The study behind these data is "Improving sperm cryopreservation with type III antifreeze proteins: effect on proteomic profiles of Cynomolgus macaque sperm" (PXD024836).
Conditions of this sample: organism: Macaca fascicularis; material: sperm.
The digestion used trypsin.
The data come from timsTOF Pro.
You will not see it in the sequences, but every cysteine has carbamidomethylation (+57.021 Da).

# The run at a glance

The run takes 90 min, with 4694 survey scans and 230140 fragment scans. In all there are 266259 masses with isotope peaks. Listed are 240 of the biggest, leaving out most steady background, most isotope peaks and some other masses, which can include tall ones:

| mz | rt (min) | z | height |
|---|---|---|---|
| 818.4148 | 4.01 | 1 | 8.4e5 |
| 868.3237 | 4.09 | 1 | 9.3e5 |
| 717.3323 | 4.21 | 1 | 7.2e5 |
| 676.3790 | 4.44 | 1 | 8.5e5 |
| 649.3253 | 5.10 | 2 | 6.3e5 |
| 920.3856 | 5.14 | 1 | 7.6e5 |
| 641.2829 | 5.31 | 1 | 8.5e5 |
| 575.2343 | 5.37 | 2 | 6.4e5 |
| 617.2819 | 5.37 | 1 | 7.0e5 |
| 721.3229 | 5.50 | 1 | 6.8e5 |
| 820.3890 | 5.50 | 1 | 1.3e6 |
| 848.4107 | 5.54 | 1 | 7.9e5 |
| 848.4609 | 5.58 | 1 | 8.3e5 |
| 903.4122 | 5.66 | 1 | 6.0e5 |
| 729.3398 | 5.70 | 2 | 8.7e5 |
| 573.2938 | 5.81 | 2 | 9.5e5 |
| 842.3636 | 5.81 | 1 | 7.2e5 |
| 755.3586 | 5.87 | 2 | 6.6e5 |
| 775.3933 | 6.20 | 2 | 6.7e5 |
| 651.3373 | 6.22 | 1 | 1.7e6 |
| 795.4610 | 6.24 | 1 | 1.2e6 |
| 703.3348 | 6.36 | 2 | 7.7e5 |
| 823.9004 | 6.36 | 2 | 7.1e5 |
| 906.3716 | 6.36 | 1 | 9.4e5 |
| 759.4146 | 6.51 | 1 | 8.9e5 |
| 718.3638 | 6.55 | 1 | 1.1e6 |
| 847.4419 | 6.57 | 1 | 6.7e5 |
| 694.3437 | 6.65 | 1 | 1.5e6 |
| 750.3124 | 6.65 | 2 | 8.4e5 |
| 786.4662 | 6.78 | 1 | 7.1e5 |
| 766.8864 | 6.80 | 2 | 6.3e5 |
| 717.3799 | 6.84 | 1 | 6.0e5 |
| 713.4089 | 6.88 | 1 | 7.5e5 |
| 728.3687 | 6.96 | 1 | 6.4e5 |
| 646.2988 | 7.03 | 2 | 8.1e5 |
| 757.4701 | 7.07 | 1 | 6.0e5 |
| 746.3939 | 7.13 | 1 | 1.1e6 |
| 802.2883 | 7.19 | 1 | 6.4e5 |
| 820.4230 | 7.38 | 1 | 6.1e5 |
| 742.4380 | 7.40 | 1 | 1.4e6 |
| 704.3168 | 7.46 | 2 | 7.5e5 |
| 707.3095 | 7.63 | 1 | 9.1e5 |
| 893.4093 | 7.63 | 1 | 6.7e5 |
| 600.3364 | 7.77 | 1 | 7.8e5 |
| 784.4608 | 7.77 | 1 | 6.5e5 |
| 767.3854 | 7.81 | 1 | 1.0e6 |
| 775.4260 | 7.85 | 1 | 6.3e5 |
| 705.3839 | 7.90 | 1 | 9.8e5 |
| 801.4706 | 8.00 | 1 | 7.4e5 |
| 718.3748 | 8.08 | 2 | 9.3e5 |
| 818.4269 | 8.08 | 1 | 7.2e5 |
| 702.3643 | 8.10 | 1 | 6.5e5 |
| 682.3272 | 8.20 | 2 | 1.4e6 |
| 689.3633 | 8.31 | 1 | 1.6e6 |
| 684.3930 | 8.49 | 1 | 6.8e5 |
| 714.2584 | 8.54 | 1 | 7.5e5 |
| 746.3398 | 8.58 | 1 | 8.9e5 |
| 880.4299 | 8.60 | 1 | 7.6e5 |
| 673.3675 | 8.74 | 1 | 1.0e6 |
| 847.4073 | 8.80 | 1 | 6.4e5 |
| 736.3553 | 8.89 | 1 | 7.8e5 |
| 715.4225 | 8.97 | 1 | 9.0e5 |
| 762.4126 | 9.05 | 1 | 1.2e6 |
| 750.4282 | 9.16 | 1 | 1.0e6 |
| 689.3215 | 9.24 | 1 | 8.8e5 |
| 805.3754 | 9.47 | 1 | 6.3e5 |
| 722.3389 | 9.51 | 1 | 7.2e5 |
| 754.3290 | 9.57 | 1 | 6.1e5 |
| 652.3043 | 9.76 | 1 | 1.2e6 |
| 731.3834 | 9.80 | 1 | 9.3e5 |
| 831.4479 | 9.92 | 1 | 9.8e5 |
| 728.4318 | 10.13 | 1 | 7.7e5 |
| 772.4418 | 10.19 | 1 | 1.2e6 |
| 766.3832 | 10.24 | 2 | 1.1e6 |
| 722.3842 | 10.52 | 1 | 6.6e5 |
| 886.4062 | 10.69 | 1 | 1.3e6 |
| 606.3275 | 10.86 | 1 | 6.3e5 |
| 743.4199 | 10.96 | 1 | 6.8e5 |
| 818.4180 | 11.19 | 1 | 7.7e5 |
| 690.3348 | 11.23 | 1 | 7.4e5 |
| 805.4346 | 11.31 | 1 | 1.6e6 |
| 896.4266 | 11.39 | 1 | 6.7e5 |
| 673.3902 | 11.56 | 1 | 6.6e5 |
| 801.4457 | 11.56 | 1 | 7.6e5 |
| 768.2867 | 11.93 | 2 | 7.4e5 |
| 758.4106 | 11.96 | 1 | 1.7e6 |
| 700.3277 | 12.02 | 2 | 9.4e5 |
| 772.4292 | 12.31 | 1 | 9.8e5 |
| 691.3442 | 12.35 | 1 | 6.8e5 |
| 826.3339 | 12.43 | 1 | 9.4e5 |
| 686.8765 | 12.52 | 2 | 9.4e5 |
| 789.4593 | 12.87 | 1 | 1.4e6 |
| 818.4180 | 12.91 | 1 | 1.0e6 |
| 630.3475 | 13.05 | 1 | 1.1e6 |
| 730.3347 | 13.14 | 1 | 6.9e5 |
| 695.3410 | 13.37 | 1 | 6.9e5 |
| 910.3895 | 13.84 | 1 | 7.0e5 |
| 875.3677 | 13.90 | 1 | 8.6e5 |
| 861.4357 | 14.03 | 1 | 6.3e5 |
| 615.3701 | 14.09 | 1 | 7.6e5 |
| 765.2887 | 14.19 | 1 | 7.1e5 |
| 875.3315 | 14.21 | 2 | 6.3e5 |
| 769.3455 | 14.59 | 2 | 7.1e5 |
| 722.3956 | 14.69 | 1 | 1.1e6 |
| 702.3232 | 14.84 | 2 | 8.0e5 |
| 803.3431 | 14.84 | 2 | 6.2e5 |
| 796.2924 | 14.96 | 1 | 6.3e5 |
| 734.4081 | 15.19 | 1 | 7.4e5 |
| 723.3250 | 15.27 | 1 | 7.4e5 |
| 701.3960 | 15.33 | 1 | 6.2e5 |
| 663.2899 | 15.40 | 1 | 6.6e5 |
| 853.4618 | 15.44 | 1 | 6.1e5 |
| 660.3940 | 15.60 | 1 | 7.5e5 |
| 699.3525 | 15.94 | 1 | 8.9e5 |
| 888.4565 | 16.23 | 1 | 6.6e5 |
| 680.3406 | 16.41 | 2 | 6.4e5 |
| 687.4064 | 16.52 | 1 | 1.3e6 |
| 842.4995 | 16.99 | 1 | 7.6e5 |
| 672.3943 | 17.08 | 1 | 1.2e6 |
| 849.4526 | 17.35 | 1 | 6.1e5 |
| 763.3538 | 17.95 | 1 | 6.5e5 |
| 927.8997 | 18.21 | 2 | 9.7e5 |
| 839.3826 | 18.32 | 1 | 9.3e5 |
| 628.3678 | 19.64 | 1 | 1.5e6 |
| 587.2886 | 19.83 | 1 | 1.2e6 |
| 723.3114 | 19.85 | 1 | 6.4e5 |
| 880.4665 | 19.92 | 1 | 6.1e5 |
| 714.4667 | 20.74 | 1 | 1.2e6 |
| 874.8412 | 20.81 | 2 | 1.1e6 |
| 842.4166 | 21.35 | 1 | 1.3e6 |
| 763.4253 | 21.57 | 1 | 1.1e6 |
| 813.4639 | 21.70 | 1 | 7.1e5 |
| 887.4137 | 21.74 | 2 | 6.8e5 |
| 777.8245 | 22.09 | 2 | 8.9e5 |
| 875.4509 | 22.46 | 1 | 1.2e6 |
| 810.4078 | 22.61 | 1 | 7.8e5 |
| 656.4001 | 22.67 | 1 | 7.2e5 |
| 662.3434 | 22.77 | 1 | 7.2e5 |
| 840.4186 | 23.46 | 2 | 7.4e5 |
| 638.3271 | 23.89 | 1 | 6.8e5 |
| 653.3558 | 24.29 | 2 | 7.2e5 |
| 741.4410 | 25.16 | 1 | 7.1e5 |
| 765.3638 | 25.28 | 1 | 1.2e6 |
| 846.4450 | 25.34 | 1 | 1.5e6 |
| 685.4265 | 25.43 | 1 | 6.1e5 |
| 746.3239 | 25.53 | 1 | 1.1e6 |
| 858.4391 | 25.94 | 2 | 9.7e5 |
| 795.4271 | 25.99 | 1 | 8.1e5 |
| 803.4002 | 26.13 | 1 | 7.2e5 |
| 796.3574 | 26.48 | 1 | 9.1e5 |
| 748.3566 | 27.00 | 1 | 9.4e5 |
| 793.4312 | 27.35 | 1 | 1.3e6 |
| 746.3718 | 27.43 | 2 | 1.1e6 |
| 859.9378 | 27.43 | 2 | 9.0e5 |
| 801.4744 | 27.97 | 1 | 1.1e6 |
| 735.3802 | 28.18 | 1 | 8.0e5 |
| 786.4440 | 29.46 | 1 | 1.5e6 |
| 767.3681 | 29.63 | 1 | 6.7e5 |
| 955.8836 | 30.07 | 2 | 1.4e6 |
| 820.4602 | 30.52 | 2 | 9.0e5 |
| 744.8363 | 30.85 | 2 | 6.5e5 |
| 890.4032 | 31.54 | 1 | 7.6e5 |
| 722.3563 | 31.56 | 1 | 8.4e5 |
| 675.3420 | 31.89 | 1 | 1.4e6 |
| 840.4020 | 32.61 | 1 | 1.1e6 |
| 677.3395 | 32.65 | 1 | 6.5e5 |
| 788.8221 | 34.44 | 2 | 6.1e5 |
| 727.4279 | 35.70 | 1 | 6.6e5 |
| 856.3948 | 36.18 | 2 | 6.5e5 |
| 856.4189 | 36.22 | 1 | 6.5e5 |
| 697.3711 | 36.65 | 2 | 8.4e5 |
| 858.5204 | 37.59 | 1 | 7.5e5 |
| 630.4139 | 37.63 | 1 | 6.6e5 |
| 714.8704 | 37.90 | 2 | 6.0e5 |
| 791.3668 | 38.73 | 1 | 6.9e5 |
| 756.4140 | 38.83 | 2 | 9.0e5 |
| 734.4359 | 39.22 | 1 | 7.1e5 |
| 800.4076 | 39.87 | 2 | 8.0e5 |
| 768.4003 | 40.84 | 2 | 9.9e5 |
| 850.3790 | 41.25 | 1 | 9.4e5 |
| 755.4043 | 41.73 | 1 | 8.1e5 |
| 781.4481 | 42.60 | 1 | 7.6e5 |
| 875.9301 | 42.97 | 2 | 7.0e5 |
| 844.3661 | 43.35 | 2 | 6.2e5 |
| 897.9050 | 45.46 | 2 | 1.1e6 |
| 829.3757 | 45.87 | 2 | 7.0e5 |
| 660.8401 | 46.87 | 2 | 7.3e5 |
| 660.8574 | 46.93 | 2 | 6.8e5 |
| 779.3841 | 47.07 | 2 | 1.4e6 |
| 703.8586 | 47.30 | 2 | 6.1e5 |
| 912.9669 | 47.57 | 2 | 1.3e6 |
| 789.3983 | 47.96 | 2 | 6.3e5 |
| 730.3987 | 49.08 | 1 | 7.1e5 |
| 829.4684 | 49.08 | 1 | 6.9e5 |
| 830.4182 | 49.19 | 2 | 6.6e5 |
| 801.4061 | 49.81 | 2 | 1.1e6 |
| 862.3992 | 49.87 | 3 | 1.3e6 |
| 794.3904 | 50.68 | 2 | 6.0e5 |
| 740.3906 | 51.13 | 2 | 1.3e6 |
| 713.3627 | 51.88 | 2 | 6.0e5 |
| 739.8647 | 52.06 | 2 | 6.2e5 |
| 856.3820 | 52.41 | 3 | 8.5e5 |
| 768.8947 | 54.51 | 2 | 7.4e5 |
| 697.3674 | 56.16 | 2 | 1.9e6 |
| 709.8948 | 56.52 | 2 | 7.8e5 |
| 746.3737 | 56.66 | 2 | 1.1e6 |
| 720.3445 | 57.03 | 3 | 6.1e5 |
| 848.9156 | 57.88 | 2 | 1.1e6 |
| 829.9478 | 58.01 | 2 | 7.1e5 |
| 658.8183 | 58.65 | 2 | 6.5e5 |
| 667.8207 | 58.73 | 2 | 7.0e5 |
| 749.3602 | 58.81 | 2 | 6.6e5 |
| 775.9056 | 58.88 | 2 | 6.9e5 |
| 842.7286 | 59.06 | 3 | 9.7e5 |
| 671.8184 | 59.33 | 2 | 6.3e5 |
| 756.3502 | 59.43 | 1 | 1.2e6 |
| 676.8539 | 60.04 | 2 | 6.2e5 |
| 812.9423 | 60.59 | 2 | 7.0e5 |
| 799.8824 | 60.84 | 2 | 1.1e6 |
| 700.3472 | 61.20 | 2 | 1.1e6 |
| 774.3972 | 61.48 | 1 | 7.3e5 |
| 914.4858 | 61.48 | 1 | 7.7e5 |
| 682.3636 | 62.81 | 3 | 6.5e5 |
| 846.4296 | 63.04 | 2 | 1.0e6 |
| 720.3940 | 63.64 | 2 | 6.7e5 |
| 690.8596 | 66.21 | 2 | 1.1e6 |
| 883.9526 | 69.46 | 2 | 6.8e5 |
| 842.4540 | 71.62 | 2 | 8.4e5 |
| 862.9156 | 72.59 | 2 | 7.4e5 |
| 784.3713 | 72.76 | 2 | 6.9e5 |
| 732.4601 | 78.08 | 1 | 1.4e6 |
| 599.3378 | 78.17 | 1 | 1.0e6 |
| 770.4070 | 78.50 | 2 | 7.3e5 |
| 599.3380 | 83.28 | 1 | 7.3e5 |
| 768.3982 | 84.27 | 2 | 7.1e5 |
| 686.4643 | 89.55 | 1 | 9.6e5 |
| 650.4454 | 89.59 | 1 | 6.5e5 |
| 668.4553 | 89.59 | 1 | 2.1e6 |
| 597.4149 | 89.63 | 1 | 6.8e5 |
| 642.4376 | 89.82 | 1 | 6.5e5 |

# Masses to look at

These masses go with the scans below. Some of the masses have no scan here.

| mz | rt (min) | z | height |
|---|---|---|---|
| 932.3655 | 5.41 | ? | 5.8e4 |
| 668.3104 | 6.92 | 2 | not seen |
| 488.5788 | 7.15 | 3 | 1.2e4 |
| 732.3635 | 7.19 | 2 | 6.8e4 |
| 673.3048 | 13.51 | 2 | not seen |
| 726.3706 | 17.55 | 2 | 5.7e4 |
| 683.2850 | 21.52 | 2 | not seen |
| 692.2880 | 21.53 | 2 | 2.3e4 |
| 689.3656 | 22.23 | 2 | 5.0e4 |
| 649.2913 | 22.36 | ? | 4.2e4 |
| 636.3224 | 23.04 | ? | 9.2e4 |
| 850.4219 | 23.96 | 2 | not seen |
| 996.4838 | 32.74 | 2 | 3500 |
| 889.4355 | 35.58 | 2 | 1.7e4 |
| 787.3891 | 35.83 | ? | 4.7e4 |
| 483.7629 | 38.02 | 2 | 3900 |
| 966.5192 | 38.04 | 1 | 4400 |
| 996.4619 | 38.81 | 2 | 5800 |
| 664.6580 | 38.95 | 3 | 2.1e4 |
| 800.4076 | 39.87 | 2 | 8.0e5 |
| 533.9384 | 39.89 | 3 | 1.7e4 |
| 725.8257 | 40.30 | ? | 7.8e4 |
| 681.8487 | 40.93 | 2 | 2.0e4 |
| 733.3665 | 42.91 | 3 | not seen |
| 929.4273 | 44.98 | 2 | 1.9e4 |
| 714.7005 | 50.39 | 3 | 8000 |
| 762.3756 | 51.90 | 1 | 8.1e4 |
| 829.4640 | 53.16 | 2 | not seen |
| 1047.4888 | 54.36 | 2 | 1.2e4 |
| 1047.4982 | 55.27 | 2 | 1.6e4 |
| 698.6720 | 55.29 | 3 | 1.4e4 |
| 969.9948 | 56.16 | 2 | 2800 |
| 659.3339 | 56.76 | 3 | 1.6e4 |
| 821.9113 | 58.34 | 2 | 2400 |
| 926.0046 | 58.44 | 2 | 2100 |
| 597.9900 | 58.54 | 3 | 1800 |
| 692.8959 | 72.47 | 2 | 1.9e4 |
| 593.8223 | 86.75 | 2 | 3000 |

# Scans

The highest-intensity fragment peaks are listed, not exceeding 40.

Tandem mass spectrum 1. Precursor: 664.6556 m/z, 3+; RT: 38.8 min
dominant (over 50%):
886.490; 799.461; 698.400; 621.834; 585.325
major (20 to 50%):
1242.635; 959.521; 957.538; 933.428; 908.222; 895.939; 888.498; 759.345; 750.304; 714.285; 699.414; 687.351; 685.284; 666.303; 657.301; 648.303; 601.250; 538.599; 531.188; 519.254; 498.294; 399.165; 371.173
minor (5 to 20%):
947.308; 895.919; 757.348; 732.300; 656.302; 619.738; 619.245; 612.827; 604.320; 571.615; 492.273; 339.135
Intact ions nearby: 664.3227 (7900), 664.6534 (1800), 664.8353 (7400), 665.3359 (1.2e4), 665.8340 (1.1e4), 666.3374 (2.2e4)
Sequence: TTWTEMPSTASTLSTIHK [90%]
Labelled peaks: 498.294 -> y4 | 585.325 -> y5 | 698.400 -> y6 | 799.461 -> y7 | 886.490 -> y8 | 957.538 -> y9 | 1242.635 -> y12 | 621.834 -> y12^2 | 687.351 -> y13^2 | 750.304 -> b6 | 612.827 -> y12-18^2 | 371.173 -> b3-18 | 601.250 -> b5-18 | 732.300 -> b6-18

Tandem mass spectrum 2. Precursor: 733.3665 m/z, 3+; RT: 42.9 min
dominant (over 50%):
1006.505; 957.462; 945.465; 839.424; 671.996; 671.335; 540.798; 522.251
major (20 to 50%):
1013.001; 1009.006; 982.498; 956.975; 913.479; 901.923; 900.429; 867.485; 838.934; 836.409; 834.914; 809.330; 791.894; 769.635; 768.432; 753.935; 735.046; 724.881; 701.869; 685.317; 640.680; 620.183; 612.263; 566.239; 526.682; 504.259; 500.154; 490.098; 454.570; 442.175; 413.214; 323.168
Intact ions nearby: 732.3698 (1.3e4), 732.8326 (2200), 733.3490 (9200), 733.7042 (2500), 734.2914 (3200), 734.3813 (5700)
Sequence: SVVLMSHLGRPDGVPMPDKY [90%]
Labelled peaks: 522.251 -> y4 | 834.914 -> y15^2 | 900.429 -> y16^2 | 956.975 -> y17^2 | 1006.505 -> y18^2 | 671.335 -> y18^3 | 867.485 -> b8 | 540.798 -> b10^2 | 724.881 -> b14^2 | 838.934 -> b16^2 | 1009.006 -> b19^2

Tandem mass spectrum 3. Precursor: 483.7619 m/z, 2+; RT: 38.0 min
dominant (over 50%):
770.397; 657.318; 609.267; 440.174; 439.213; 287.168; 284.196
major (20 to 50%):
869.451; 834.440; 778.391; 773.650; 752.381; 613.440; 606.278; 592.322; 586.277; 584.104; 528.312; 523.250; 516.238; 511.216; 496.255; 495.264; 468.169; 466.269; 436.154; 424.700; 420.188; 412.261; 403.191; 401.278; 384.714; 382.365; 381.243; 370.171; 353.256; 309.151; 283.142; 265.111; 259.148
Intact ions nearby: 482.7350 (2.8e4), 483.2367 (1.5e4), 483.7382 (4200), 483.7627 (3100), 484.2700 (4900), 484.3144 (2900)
Sequence: PVIAFYEK [98%]
Labelled peaks: 439.213 -> y3 | 586.277 -> y4 | 657.318 -> y5 | 770.397 -> y6 | 869.451 -> y7 | 381.243 -> b4 | 528.312 -> b5 | 752.381 -> y6-18 | 284.196 -> int(VIA) | 440.174 -> int(FYE)

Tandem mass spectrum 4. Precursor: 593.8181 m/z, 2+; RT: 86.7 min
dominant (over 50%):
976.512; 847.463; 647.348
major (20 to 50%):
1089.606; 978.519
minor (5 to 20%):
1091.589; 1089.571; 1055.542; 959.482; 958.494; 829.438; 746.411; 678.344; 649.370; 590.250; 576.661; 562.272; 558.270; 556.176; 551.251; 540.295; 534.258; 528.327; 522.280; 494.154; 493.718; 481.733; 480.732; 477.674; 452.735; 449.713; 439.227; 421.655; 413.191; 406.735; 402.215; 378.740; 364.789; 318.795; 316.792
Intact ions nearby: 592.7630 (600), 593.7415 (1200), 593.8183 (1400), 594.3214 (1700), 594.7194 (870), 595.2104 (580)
Sequence: PLETVLDMLR [99%]
Labelled peaks: 534.258 -> y4 | 647.348 -> y5 | 746.411 -> y6 | 847.463 -> y7 | 976.512 -> y8 | 1089.606 -> y9 | 540.295 -> b5 | 402.215 -> y3-17 | 829.438 -> y7-18 | 958.494 -> y8-18 | 959.482 -> y8-17 | 522.280 -> b5-18

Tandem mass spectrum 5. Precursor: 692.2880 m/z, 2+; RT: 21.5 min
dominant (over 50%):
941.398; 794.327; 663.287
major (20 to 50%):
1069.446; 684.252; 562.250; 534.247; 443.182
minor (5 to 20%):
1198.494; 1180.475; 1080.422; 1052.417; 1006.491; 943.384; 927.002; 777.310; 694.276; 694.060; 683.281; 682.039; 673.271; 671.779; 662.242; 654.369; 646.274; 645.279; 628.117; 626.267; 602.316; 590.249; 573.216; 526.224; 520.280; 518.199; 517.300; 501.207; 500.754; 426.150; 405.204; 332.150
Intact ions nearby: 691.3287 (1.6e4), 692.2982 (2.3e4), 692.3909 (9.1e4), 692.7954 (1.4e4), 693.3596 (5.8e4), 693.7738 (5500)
Sequence: GGAEQFMEETER [99%]
Labelled peaks: 405.204 -> y3 | 534.247 -> y4 | 663.287 -> y5 | 794.327 -> y6 | 941.398 -> y7 | 1069.446 -> y8 | 1198.494 -> y9 | 443.182 -> b5 | 590.249 -> b6 | 1080.422 -> b10 | 645.279 -> y5-18 | 646.274 -> y5-17 | 777.310 -> y6-17 | 1052.417 -> y8-17 | 526.224 -> y8-18^2 | 1180.475 -> y9-18 | 626.267 -> y10-18^2 | 426.150 -> b5-17 | 573.216 -> b6-17 | 683.281 -> parent-18^2

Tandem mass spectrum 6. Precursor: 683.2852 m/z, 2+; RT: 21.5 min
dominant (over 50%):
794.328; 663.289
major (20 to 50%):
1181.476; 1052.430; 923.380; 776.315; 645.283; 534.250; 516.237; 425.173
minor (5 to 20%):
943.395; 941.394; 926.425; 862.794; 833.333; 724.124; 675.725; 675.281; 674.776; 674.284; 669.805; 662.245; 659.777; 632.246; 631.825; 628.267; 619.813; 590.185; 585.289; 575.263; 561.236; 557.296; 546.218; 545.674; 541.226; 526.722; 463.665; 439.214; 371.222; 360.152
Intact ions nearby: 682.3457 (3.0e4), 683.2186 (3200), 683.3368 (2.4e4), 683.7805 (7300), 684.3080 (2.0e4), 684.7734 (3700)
Sequence: GGAE[-18.0106]QFMEETER [35%]; else other [65%]
Labelled peaks: 534.250 -> y4 | 663.289 -> y5 | 794.328 -> y6 | 941.394 -> y7 | 425.173 -> b5 | 516.237 -> y4-18 | 645.283 -> y5-18 | 776.315 -> y6-18 | 923.380 -> y7-18 | 1052.430 -> y8-17 | 526.722 -> y8-17^2 | 674.284 -> parent-18^2 | 674.776 -> parent-17^2 | 675.281 -> parent-17^2+i

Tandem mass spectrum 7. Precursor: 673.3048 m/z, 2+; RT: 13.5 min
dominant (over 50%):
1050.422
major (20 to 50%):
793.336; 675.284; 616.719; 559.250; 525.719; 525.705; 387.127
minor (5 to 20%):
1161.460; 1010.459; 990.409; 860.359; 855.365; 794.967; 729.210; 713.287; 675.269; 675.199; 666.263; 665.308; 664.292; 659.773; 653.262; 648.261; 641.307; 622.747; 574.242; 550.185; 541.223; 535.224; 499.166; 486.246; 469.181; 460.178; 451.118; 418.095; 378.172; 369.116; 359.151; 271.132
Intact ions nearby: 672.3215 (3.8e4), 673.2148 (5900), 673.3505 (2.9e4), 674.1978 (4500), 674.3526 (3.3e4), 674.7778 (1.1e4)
Sequence: LDKEEEENPDK [30%]; else other [70%]
Labelled peaks: 860.359 -> y7 | 559.250 -> y9^2 | 486.246 -> b4 | 855.365 -> b7-18 | 664.292 -> parent-18^2

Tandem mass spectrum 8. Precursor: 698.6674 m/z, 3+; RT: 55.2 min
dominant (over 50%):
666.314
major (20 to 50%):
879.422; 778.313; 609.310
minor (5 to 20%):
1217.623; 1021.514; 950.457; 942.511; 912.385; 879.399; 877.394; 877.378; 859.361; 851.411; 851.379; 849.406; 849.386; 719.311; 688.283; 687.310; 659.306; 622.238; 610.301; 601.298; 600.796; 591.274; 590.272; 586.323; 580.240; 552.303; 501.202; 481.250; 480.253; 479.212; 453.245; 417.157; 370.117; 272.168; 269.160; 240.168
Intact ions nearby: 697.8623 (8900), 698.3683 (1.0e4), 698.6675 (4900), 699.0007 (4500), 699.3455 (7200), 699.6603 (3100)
Sequence: SALSCCVVPGLANVGEYAAR [90%]
Labelled peaks: 480.253 -> y4 | 666.314 -> y6 | 879.422 -> y8 | 950.457 -> y9 | 1217.623 -> y12 | 609.310 -> y12^2 | 778.313 -> b7 | 877.394 -> b8 | 591.274 -> y5-18 | 600.796 -> y12-17^2 | 501.202 -> b5-18 | 859.361 -> b8-18 | 849.386 -> a8 | 453.245 -> int(PGLAN) | 601.298 -> y12-17^2+i

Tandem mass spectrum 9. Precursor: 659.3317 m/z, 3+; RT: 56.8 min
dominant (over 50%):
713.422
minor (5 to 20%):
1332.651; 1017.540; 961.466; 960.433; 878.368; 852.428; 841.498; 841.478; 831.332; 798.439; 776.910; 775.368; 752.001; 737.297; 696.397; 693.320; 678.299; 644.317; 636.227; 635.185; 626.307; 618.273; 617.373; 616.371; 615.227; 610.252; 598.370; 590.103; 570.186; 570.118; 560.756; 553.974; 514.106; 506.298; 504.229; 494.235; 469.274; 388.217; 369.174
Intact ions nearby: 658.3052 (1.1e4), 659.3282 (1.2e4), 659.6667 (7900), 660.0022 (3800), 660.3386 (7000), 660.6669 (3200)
Sequence: SGLTGVEMQTMQPLTNLR [90%]
Labelled peaks: 616.371 -> y5 | 713.422 -> y6 | 841.498 -> y7 | 1332.651 -> y11 | 644.317 -> b7 | 775.368 -> b8 | 598.370 -> y5-18 | 696.397 -> y6-17 | 626.307 -> b7-18

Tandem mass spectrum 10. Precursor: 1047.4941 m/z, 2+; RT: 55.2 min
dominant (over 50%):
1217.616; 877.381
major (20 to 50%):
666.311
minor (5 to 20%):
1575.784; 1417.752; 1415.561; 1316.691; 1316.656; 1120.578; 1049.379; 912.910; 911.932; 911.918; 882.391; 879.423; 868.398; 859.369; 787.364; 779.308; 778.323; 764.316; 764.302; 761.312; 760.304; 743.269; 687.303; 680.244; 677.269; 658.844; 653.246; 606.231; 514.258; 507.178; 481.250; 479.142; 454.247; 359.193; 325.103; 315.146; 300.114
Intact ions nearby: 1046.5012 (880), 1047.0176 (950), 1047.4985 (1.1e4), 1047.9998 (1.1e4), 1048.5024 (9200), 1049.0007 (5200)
The same neutral mass as scan 8, at another charge and at about the same time. Recurring here: scan 8's b7, b8, y6, y8 and y12.
Sequence: SALSCCVVPGLANVGEYAAR [90%]
Labelled peaks: 666.311 -> y6 | 879.423 -> y8 | 1120.578 -> y11 | 1217.616 -> y12 | 1316.691 -> y13 | 658.844 -> y13^2 | 1575.784 -> y15 | 868.398 -> y16^2 | 911.932 -> y17^2 | 359.193 -> b4 | 778.323 -> b7 | 877.381 -> b8 | 760.304 -> b7-18 | 859.369 -> b8-18

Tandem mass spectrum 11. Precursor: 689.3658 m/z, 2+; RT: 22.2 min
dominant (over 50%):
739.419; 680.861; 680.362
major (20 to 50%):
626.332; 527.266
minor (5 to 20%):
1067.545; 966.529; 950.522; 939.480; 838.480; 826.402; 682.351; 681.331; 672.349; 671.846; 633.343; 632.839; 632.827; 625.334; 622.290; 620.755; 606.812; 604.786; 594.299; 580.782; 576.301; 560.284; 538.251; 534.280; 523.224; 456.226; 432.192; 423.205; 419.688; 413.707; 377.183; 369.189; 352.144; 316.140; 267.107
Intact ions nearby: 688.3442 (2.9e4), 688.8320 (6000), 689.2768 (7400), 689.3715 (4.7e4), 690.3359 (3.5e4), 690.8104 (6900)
Sequence: QPWQVLVASHGR [99%]
Labelled peaks: 369.189 -> y3 | 456.226 -> y4 | 527.266 -> y5 | 626.332 -> y6 | 739.419 -> y7 | 838.480 -> y8 | 966.529 -> y9 | 625.334 -> y11^2 | 523.224 -> b4-17 | 622.290 -> b5-17 | 680.362 -> parent-18^2 | 680.861 -> parent-17^2

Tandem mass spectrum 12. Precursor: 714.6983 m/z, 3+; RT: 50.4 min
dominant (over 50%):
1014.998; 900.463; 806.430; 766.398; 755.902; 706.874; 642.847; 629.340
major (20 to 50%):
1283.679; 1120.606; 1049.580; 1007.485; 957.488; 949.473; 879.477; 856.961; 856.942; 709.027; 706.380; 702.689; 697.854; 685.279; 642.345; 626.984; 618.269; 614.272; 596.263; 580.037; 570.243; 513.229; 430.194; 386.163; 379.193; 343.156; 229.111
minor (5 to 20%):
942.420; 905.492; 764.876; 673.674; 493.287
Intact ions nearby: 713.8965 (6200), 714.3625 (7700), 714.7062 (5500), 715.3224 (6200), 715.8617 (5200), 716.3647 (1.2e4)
Sequence: LDNSTTVQYAGLLHHLTMK [99%]
Labelled peaks: 379.193 -> y3 | 629.340 -> y5 | 766.398 -> y6 | 879.477 -> y7 | 1049.580 -> y9 | 1120.606 -> y10 | 1283.679 -> y11 | 642.345 -> y11^2 | 706.380 -> y12^2 | 755.902 -> y13^2 | 806.430 -> y14^2 | 856.961 -> y15^2 | 900.463 -> y16^2 | 957.488 -> y17^2 | 1014.998 -> y18^2 | 343.156 -> b3 | 430.194 -> b4 | 697.854 -> y12-17^2 | 513.229 -> b5-18 | 614.272 -> b6-18 | 709.027 -> parent-17^3 | 642.847 -> y11^2+i

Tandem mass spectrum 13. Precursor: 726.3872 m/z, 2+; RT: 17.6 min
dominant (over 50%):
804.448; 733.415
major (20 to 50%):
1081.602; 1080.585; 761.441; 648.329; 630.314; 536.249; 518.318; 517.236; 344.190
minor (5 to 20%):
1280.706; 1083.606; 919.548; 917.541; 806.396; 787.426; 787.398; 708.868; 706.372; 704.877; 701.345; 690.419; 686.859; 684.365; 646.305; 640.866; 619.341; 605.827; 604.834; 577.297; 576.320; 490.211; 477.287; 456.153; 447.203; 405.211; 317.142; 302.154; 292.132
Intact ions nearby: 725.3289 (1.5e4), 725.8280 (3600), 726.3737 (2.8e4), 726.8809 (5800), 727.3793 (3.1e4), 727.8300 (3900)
Sequence: ATAGAYIASQTVK[+43.0058]K [70%]; else ATAGAYIASQTVKK[+43.0058] [10%]; else other [20%]
Labelled peaks (top candidate): 518.318 -> y4 | 733.415 -> y6 | 804.448 -> y7 | 917.541 -> y8 | 1080.585 -> y9 | 576.320 -> y10^2 | 604.834 -> y11^2 | 648.329 -> b7 | 806.396 -> b9 | 787.426 -> y7-17 | 517.236 -> b6-18 | 630.314 -> b7-18 | 701.345 -> b8-18 | 317.142 -> int(SQT) | 405.211 -> int(GAYI)

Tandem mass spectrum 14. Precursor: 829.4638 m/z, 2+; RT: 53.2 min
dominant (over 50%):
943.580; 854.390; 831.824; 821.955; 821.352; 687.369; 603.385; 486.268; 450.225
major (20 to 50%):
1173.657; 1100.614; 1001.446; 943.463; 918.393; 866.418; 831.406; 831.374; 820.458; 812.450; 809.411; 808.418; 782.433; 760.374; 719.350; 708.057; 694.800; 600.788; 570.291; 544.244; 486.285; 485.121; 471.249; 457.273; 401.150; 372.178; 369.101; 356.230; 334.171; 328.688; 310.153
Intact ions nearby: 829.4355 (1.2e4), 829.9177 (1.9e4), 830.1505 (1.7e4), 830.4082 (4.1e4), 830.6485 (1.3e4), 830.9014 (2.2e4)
Sequence: KNEITELDITGLALK [60%]; else other [40%]
Labelled peaks: 943.580 -> y9 | 1173.657 -> y11 | 943.463 -> b8 | 570.291 -> b10-18^2 | 820.458 -> parent-18^2

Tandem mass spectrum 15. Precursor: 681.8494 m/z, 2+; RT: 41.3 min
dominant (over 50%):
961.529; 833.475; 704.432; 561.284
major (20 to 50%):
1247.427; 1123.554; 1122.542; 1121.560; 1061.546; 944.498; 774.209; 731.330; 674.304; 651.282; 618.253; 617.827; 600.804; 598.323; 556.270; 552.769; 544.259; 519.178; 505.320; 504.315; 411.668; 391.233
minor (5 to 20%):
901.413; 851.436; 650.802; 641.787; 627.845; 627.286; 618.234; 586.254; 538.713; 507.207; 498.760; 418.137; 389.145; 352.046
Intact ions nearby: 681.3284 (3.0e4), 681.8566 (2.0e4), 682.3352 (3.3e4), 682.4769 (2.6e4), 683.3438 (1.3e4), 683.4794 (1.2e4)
Sequence: GALCQETVLMIK [99%]
Labelled peaks: 391.233 -> y3 | 504.315 -> y4 | 704.432 -> y6 | 833.475 -> y7 | 961.529 -> y8 | 1121.560 -> y9 | 561.284 -> y9^2 | 617.827 -> y10^2 | 944.498 -> y8-17 | 552.769 -> y9-17^2 | 418.137 -> int(CQE)

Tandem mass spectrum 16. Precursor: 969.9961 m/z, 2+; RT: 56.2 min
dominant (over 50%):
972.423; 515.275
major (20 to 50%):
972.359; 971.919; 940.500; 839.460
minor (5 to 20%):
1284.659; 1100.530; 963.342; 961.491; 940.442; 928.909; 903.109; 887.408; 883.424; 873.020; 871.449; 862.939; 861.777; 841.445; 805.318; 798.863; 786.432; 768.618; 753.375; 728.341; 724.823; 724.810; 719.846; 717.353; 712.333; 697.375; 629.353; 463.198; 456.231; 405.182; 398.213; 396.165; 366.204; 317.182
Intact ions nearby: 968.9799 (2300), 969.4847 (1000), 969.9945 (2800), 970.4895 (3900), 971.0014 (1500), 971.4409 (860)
Sequence: unknown

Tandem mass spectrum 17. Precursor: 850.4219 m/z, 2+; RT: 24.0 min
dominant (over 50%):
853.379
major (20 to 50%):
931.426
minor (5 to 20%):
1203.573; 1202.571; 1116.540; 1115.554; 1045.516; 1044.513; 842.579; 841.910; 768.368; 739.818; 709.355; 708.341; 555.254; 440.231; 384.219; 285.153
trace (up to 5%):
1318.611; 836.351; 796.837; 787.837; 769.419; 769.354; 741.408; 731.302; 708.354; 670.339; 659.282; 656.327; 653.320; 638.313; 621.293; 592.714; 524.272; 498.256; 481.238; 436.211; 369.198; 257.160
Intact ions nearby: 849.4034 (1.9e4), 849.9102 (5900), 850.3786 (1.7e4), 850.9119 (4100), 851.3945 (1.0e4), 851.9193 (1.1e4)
Sequence: AGGVVNSALYNVDAGHR [99%]
Labelled peaks: 369.198 -> y3 | 440.231 -> y4 | 555.254 -> y5 | 768.368 -> y7 | 931.426 -> y8 | 1044.513 -> y9 | 1115.554 -> y10 | 1202.571 -> y11 | 708.354 -> y13^2 | 285.153 -> b4 | 384.219 -> b5 | 498.256 -> b6 | 656.327 -> b8 | 769.419 -> b9 | 481.238 -> b6-17 | 638.313 -> b8-18 | 257.160 -> a4 | 841.910 -> parent-17^2 | 1203.573 -> y11+i

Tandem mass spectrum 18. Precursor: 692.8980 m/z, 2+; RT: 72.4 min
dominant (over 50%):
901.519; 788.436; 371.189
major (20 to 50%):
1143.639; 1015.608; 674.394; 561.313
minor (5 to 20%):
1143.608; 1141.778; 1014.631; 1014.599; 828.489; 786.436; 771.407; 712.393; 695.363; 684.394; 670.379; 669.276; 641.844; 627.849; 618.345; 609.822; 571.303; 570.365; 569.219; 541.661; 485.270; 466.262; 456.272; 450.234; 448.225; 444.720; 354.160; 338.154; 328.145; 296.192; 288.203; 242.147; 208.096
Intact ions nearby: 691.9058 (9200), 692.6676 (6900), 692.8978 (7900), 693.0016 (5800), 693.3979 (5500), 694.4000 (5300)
Sequence: LQEILNLLCIR [99%]
Labelled peaks: 288.203 -> y2 | 448.225 -> y3 | 561.313 -> y4 | 674.394 -> y5 | 788.436 -> y6 | 901.519 -> y7 | 1014.599 -> y8 | 1143.639 -> y9 | 242.147 -> b2 | 371.189 -> b3 | 771.407 -> y6-17 | 627.849 -> y10-17^2 | 354.160 -> b3-17 | 466.262 -> b4-18

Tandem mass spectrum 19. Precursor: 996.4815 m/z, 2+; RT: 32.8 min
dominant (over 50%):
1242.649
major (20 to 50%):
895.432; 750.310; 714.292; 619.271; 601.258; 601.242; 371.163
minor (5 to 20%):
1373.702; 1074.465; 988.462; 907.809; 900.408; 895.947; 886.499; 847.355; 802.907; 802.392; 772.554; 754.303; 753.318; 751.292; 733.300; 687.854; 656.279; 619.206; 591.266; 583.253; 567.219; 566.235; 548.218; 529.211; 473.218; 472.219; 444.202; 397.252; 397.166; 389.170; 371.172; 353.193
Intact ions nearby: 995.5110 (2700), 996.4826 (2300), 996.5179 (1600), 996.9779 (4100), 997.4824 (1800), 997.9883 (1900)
The same neutral mass as scan 1, at another charge, but 6 min earlier. Recurring here: scan 1's b6, y8 and y12.
Sequence: TTWTEMPSTASTLSTIHK [90%]
Labelled peaks: 397.252 -> y3 | 886.499 -> y8 | 1242.649 -> y12 | 1373.702 -> y13 | 802.392 -> y15^2 | 895.432 -> y16^2 | 619.271 -> b5 | 750.310 -> b6 | 847.355 -> b7 | 371.172 -> b3-18 | 472.219 -> b4-18 | 601.258 -> b5-18 | 444.202 -> int(PSTAS)

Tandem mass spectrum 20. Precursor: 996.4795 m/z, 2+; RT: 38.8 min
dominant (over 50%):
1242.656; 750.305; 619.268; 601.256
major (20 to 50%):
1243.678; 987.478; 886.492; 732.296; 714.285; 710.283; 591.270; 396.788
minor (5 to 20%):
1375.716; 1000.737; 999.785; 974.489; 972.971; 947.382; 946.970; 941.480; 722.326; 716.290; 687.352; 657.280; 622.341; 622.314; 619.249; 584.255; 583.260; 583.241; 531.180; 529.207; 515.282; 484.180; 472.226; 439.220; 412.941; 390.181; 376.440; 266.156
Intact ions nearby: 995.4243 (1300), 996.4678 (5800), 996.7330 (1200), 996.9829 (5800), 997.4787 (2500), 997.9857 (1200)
Same neutral mass as scan 1, in a different charge state and at about the same time. Recurring here: scan 1's b6, y8, y12 and y13^2.
Sequence: TTWTEMPSTASTLSTIHK [60%]; else other [40%]
Labelled peaks: 886.492 -> y8 | 1242.656 -> y12 | 687.352 -> y13^2 | 619.268 -> b5 | 750.305 -> b6 | 266.156 -> y2-18 | 601.256 -> b5-18 | 732.296 -> b6-18 | 591.270 -> a5 | 987.478 -> parent-18^2

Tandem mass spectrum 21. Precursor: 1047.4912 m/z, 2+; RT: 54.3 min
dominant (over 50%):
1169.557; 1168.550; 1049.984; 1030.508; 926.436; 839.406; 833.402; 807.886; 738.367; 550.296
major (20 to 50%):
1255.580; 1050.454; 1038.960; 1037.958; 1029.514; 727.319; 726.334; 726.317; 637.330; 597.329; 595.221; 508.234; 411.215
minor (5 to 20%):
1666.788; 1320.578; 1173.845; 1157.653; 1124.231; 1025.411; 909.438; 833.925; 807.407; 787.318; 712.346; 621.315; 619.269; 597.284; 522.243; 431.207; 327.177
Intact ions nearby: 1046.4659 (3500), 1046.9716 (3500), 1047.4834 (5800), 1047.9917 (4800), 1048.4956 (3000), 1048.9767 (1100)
Sequence: EIDAPAELSPTTMTSPISPH [90%]
Labelled peaks: 550.296 -> y5 | 637.330 -> y6 | 738.367 -> y7 | 1168.550 -> y11 | 1255.580 -> y12 | 833.402 -> y16^2 | 597.284 -> b6 | 726.334 -> b7 | 839.406 -> b8 | 926.436 -> b9 | 508.234 -> b5-18 | 619.269 -> int(PTTMTS) | 1169.557 -> y11+i

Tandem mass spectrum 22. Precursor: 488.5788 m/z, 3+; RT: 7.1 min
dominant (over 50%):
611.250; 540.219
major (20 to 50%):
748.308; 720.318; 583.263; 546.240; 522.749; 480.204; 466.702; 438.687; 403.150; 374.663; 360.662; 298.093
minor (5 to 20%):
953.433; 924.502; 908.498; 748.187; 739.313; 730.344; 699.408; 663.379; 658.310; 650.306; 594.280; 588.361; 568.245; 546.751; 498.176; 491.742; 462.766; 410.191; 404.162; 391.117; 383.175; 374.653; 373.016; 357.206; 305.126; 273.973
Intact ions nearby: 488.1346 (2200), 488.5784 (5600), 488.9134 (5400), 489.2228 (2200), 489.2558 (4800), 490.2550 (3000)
Sequence: HCLEAHQTLLNK [90%]
Labelled peaks: 588.361 -> y5 | 924.502 -> y8 | 462.766 -> y8^2 | 298.093 -> b2 | 540.219 -> b4 | 611.250 -> b5 | 748.308 -> b6 | 374.663 -> b6^2 | 438.687 -> b7^2 | 357.206 -> y3-17 | 699.408 -> y6-17 | 480.204 -> b8-18^2 | 650.306 -> b11-18^2 | 383.175 -> a3 | 720.318 -> a6

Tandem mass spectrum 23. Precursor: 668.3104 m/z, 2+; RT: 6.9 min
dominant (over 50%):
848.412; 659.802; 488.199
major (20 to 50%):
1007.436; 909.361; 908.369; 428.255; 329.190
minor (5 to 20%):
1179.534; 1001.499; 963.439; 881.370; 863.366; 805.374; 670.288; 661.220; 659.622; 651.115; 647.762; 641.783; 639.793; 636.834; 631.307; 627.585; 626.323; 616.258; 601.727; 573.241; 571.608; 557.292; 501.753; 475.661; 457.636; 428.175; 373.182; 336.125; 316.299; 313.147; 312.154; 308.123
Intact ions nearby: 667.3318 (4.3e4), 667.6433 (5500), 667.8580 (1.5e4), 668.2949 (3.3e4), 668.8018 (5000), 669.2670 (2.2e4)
Sequence: RSEDQYEVPGR [99%]
Labelled peaks: 329.190 -> y3 | 428.255 -> y4 | 557.292 -> y5 | 848.412 -> y7 | 963.439 -> y8 | 1179.534 -> y10 | 373.182 -> b3 | 488.199 -> b4 | 616.258 -> b5 | 908.369 -> b7 | 1007.436 -> b8 | 659.802 -> parent-17^2

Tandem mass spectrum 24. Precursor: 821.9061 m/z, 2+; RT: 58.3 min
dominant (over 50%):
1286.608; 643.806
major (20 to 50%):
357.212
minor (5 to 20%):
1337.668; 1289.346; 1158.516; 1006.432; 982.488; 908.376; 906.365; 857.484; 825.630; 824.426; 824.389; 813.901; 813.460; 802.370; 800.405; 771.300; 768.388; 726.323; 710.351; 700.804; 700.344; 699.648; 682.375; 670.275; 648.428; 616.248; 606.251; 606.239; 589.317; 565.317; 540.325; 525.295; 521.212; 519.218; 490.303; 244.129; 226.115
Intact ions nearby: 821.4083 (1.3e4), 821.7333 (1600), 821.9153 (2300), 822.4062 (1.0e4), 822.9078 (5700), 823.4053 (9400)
Sequence: [+43.0058]-SIIPAIVHYSPDCK [35%]; else other [65%]
Labelled peaks: 519.218 -> y4 | 606.251 -> y5 | 906.365 -> y7 | 1286.608 -> y11 | 643.806 -> y11^2 | 700.344 -> y12^2 | 244.129 -> b2 | 357.212 -> b3 | 525.295 -> b5 | 226.115 -> b2-18

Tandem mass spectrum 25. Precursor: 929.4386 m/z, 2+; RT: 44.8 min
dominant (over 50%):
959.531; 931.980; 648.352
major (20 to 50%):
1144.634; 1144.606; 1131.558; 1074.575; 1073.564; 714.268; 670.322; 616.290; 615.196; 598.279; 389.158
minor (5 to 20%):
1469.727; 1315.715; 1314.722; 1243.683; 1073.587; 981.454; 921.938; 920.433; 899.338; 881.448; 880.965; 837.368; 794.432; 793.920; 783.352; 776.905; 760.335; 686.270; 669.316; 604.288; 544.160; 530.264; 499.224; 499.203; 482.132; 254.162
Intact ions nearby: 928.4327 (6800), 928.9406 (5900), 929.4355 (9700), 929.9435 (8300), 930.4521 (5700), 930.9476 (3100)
Sequence: S[+79.9663]SSTTAVANPTLSSLDVK [40%]; else SSS[+79.9663]TTAVANPTLSSLDVK [20%]; else SS[+79.9663]STTAVANPTLSSLDVK [15%]; else SSST[+79.9663]TAVANPTLSSLDVK [5%]; else other [20%]
Labelled peaks (top candidate): 648.352 -> y6 | 959.531 -> y9 | 1073.587 -> y10 | 1144.634 -> y11 | 1243.683 -> y12 | 1314.722 -> y13 | 544.160 -> b5 | 615.196 -> b6 | 714.268 -> b7 | 899.338 -> b9 | 793.920 -> y16-17^2 | 616.290 -> b7-98 | 686.270 -> a7 | 920.433 -> parent-18^2 | 1315.715 -> y13+i

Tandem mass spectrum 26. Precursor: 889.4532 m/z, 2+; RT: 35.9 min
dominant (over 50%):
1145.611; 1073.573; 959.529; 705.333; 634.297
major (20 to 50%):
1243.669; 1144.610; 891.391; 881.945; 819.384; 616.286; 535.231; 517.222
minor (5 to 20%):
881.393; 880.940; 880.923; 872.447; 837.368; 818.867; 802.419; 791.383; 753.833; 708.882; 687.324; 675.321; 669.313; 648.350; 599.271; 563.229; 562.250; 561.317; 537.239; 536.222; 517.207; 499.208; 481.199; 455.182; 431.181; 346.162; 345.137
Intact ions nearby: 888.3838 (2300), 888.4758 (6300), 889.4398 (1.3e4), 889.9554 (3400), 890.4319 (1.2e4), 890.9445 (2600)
Sequence: SSSTTAVANPTLSSLDVK [90%]
Labelled peaks: 561.317 -> y5 | 648.350 -> y6 | 959.529 -> y9 | 1073.573 -> y10 | 1144.610 -> y11 | 1243.669 -> y12 | 802.419 -> y16^2 | 535.231 -> b6 | 634.297 -> b7 | 705.333 -> b8 | 819.384 -> b9 | 345.137 -> b4-18 | 517.222 -> b6-18 | 616.286 -> b7-18 | 687.324 -> b8-18 | 791.383 -> a9 | 880.940 -> parent-17^2

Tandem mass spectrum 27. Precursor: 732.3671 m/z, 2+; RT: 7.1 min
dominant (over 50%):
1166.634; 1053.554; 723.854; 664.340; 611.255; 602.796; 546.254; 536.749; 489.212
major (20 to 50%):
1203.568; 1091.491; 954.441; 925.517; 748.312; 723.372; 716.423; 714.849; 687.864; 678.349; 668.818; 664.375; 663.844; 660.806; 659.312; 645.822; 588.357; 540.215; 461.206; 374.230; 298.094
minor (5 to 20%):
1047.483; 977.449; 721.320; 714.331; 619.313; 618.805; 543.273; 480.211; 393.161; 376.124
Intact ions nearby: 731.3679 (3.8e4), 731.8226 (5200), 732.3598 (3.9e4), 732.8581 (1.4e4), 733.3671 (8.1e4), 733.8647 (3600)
Same neutral mass as scan 22, in a different charge state and at about the same time. Recurring here: that scan's b2, b4, b5, b6 and y5.
Sequence: HCLEAHQTLLNK [99%]
Labelled peaks: 374.230 -> y3 | 588.357 -> y5 | 716.423 -> y6 | 1053.554 -> y9 | 1166.634 -> y10 | 663.844 -> y11^2 | 298.094 -> b2 | 540.215 -> b4 | 611.255 -> b5 | 748.312 -> b6 | 489.212 -> b8^2 | 1203.568 -> b10 | 659.312 -> b11^2 | 393.161 -> b3-18 | 480.211 -> b8-18^2 | 536.749 -> b9-18^2 | 723.372 -> parent-18^2 | 723.854 -> parent-17^2

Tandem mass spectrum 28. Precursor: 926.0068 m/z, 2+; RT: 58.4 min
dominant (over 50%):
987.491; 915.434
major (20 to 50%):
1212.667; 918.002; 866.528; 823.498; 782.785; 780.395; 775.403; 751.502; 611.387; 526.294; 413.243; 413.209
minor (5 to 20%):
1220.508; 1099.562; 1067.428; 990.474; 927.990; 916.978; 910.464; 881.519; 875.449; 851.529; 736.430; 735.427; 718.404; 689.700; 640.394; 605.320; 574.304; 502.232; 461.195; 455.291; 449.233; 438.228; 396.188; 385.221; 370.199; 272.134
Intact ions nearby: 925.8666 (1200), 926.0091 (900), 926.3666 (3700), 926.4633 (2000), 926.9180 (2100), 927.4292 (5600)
Sequence: NANILILIAGCHSSIVR [90%]
Labelled peaks: 915.434 -> y8 | 1099.562 -> y10 | 1212.667 -> y11 | 413.209 -> b4 | 526.294 -> b5 | 396.188 -> b4-17 | 735.427 -> b7-17 | 272.134 -> a3

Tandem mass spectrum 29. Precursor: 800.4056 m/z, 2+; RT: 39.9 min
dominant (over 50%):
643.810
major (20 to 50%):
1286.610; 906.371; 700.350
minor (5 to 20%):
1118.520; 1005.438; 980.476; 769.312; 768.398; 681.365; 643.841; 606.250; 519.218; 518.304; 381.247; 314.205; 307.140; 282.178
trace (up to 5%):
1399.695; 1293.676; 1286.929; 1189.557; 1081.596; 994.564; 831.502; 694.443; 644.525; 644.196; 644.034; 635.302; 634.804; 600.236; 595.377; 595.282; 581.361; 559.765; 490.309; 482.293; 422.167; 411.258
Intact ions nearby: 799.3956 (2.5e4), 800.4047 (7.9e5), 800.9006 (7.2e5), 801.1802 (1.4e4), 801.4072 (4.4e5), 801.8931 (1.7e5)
Sequence: SIIPAIVHYSPDCK [99%]
Labelled peaks: 307.140 -> y2 | 422.167 -> y3 | 519.218 -> y4 | 606.250 -> y5 | 769.312 -> y6 | 906.371 -> y7 | 1005.438 -> y8 | 1118.520 -> y9 | 559.765 -> y9^2 | 1189.557 -> y10 | 595.282 -> y10^2 | 1286.610 -> y11 | 643.810 -> y11^2 | 1399.695 -> y12 | 700.350 -> y12^2 | 314.205 -> b3 | 411.258 -> b4 | 482.293 -> b5 | 595.377 -> b6 | 694.443 -> b7 | 831.502 -> b8 | 994.564 -> b9 | 1081.596 -> b10 | 1293.676 -> b12 | 634.804 -> y11-18^2 | 282.178 -> int(IPA) | 381.247 -> int(PAIV) | 518.304 -> int(PAIVH) | 681.365 -> int(PAIVHY) | 635.302 -> y11-18^2+i

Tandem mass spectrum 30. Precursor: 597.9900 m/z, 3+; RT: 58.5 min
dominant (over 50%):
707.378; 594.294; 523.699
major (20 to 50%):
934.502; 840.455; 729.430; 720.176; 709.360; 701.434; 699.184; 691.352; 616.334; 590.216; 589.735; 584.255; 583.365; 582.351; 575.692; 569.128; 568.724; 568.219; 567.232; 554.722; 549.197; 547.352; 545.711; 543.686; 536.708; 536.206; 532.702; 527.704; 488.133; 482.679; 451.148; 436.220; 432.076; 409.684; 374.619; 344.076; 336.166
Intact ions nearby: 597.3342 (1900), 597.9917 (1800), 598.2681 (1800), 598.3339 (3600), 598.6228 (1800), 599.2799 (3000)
Sequence: ILVQQFEVQLQQYR [90%]
Labelled peaks: 594.294 -> y4 | 707.378 -> y5 | 934.502 -> y7 | 582.351 -> b5 | 729.430 -> b6 | 840.455 -> b7-18 | 701.434 -> a6

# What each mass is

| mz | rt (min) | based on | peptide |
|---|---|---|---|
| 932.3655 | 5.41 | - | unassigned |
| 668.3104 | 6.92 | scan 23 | RSEDQYEVPGR |
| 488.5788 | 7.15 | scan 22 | HCLEAHQTLLNK |
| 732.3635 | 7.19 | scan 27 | HCLEAHQTLLNK |
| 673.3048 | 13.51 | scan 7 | LDKEEEENPDK (only a guess) |
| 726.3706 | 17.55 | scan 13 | ATAGAYIASQTVK[+43.0058]K (uncertain) |
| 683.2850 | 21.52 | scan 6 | GGAE[-18.0106]QFMEETER (only a guess) |
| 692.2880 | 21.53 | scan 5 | GGAEQFMEETER |
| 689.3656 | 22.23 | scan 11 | QPWQVLVASHGR |
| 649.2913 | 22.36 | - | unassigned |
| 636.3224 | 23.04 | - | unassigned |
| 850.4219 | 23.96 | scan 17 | AGGVVNSALYNVDAGHR |
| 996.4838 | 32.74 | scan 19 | TTWTEMPSTASTLSTIHK |
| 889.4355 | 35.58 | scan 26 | SSSTTAVANPTLSSLDVK |
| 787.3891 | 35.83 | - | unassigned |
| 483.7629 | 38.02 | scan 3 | PVIAFYEK |
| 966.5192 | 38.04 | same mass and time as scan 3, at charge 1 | PVIAFYEK |
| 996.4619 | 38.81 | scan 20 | TTWTEMPSTASTLSTIHK (uncertain) |
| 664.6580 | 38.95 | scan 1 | TTWTEMPSTASTLSTIHK |
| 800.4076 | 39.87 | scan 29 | SIIPAIVHYSPDCK |
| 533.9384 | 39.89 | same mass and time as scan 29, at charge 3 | SIIPAIVHYSPDCK |
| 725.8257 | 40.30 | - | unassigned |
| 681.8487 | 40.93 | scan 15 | GALCQETVLMIK |
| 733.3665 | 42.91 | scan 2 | SVVLMSHLGRPDGVPMPDKY |
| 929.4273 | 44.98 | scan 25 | S[+79.9663]SSTTAVANPTLSSLDVK (site uncertain) |
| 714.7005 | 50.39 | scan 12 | LDNSTTVQYAGLLHHLTMK |
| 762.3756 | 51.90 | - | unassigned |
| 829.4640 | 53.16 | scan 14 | KNEITELDITGLALK (uncertain) |
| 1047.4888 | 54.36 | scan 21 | EIDAPAELSPTTMTSPISPH |
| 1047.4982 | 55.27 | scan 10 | SALSCCVVPGLANVGEYAAR |
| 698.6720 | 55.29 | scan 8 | SALSCCVVPGLANVGEYAAR |
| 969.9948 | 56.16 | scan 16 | unassigned |
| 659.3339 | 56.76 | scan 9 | SGLTGVEMQTMQPLTNLR |
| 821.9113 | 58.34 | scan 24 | [+43.0058]-SIIPAIVHYSPDCK (only a guess) |
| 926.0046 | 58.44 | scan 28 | NANILILIAGCHSSIVR |
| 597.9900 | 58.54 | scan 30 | ILVQQFEVQLQQYR |
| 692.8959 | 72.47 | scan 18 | LQEILNLLCIR |
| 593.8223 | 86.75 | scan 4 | PLETVLDMLR |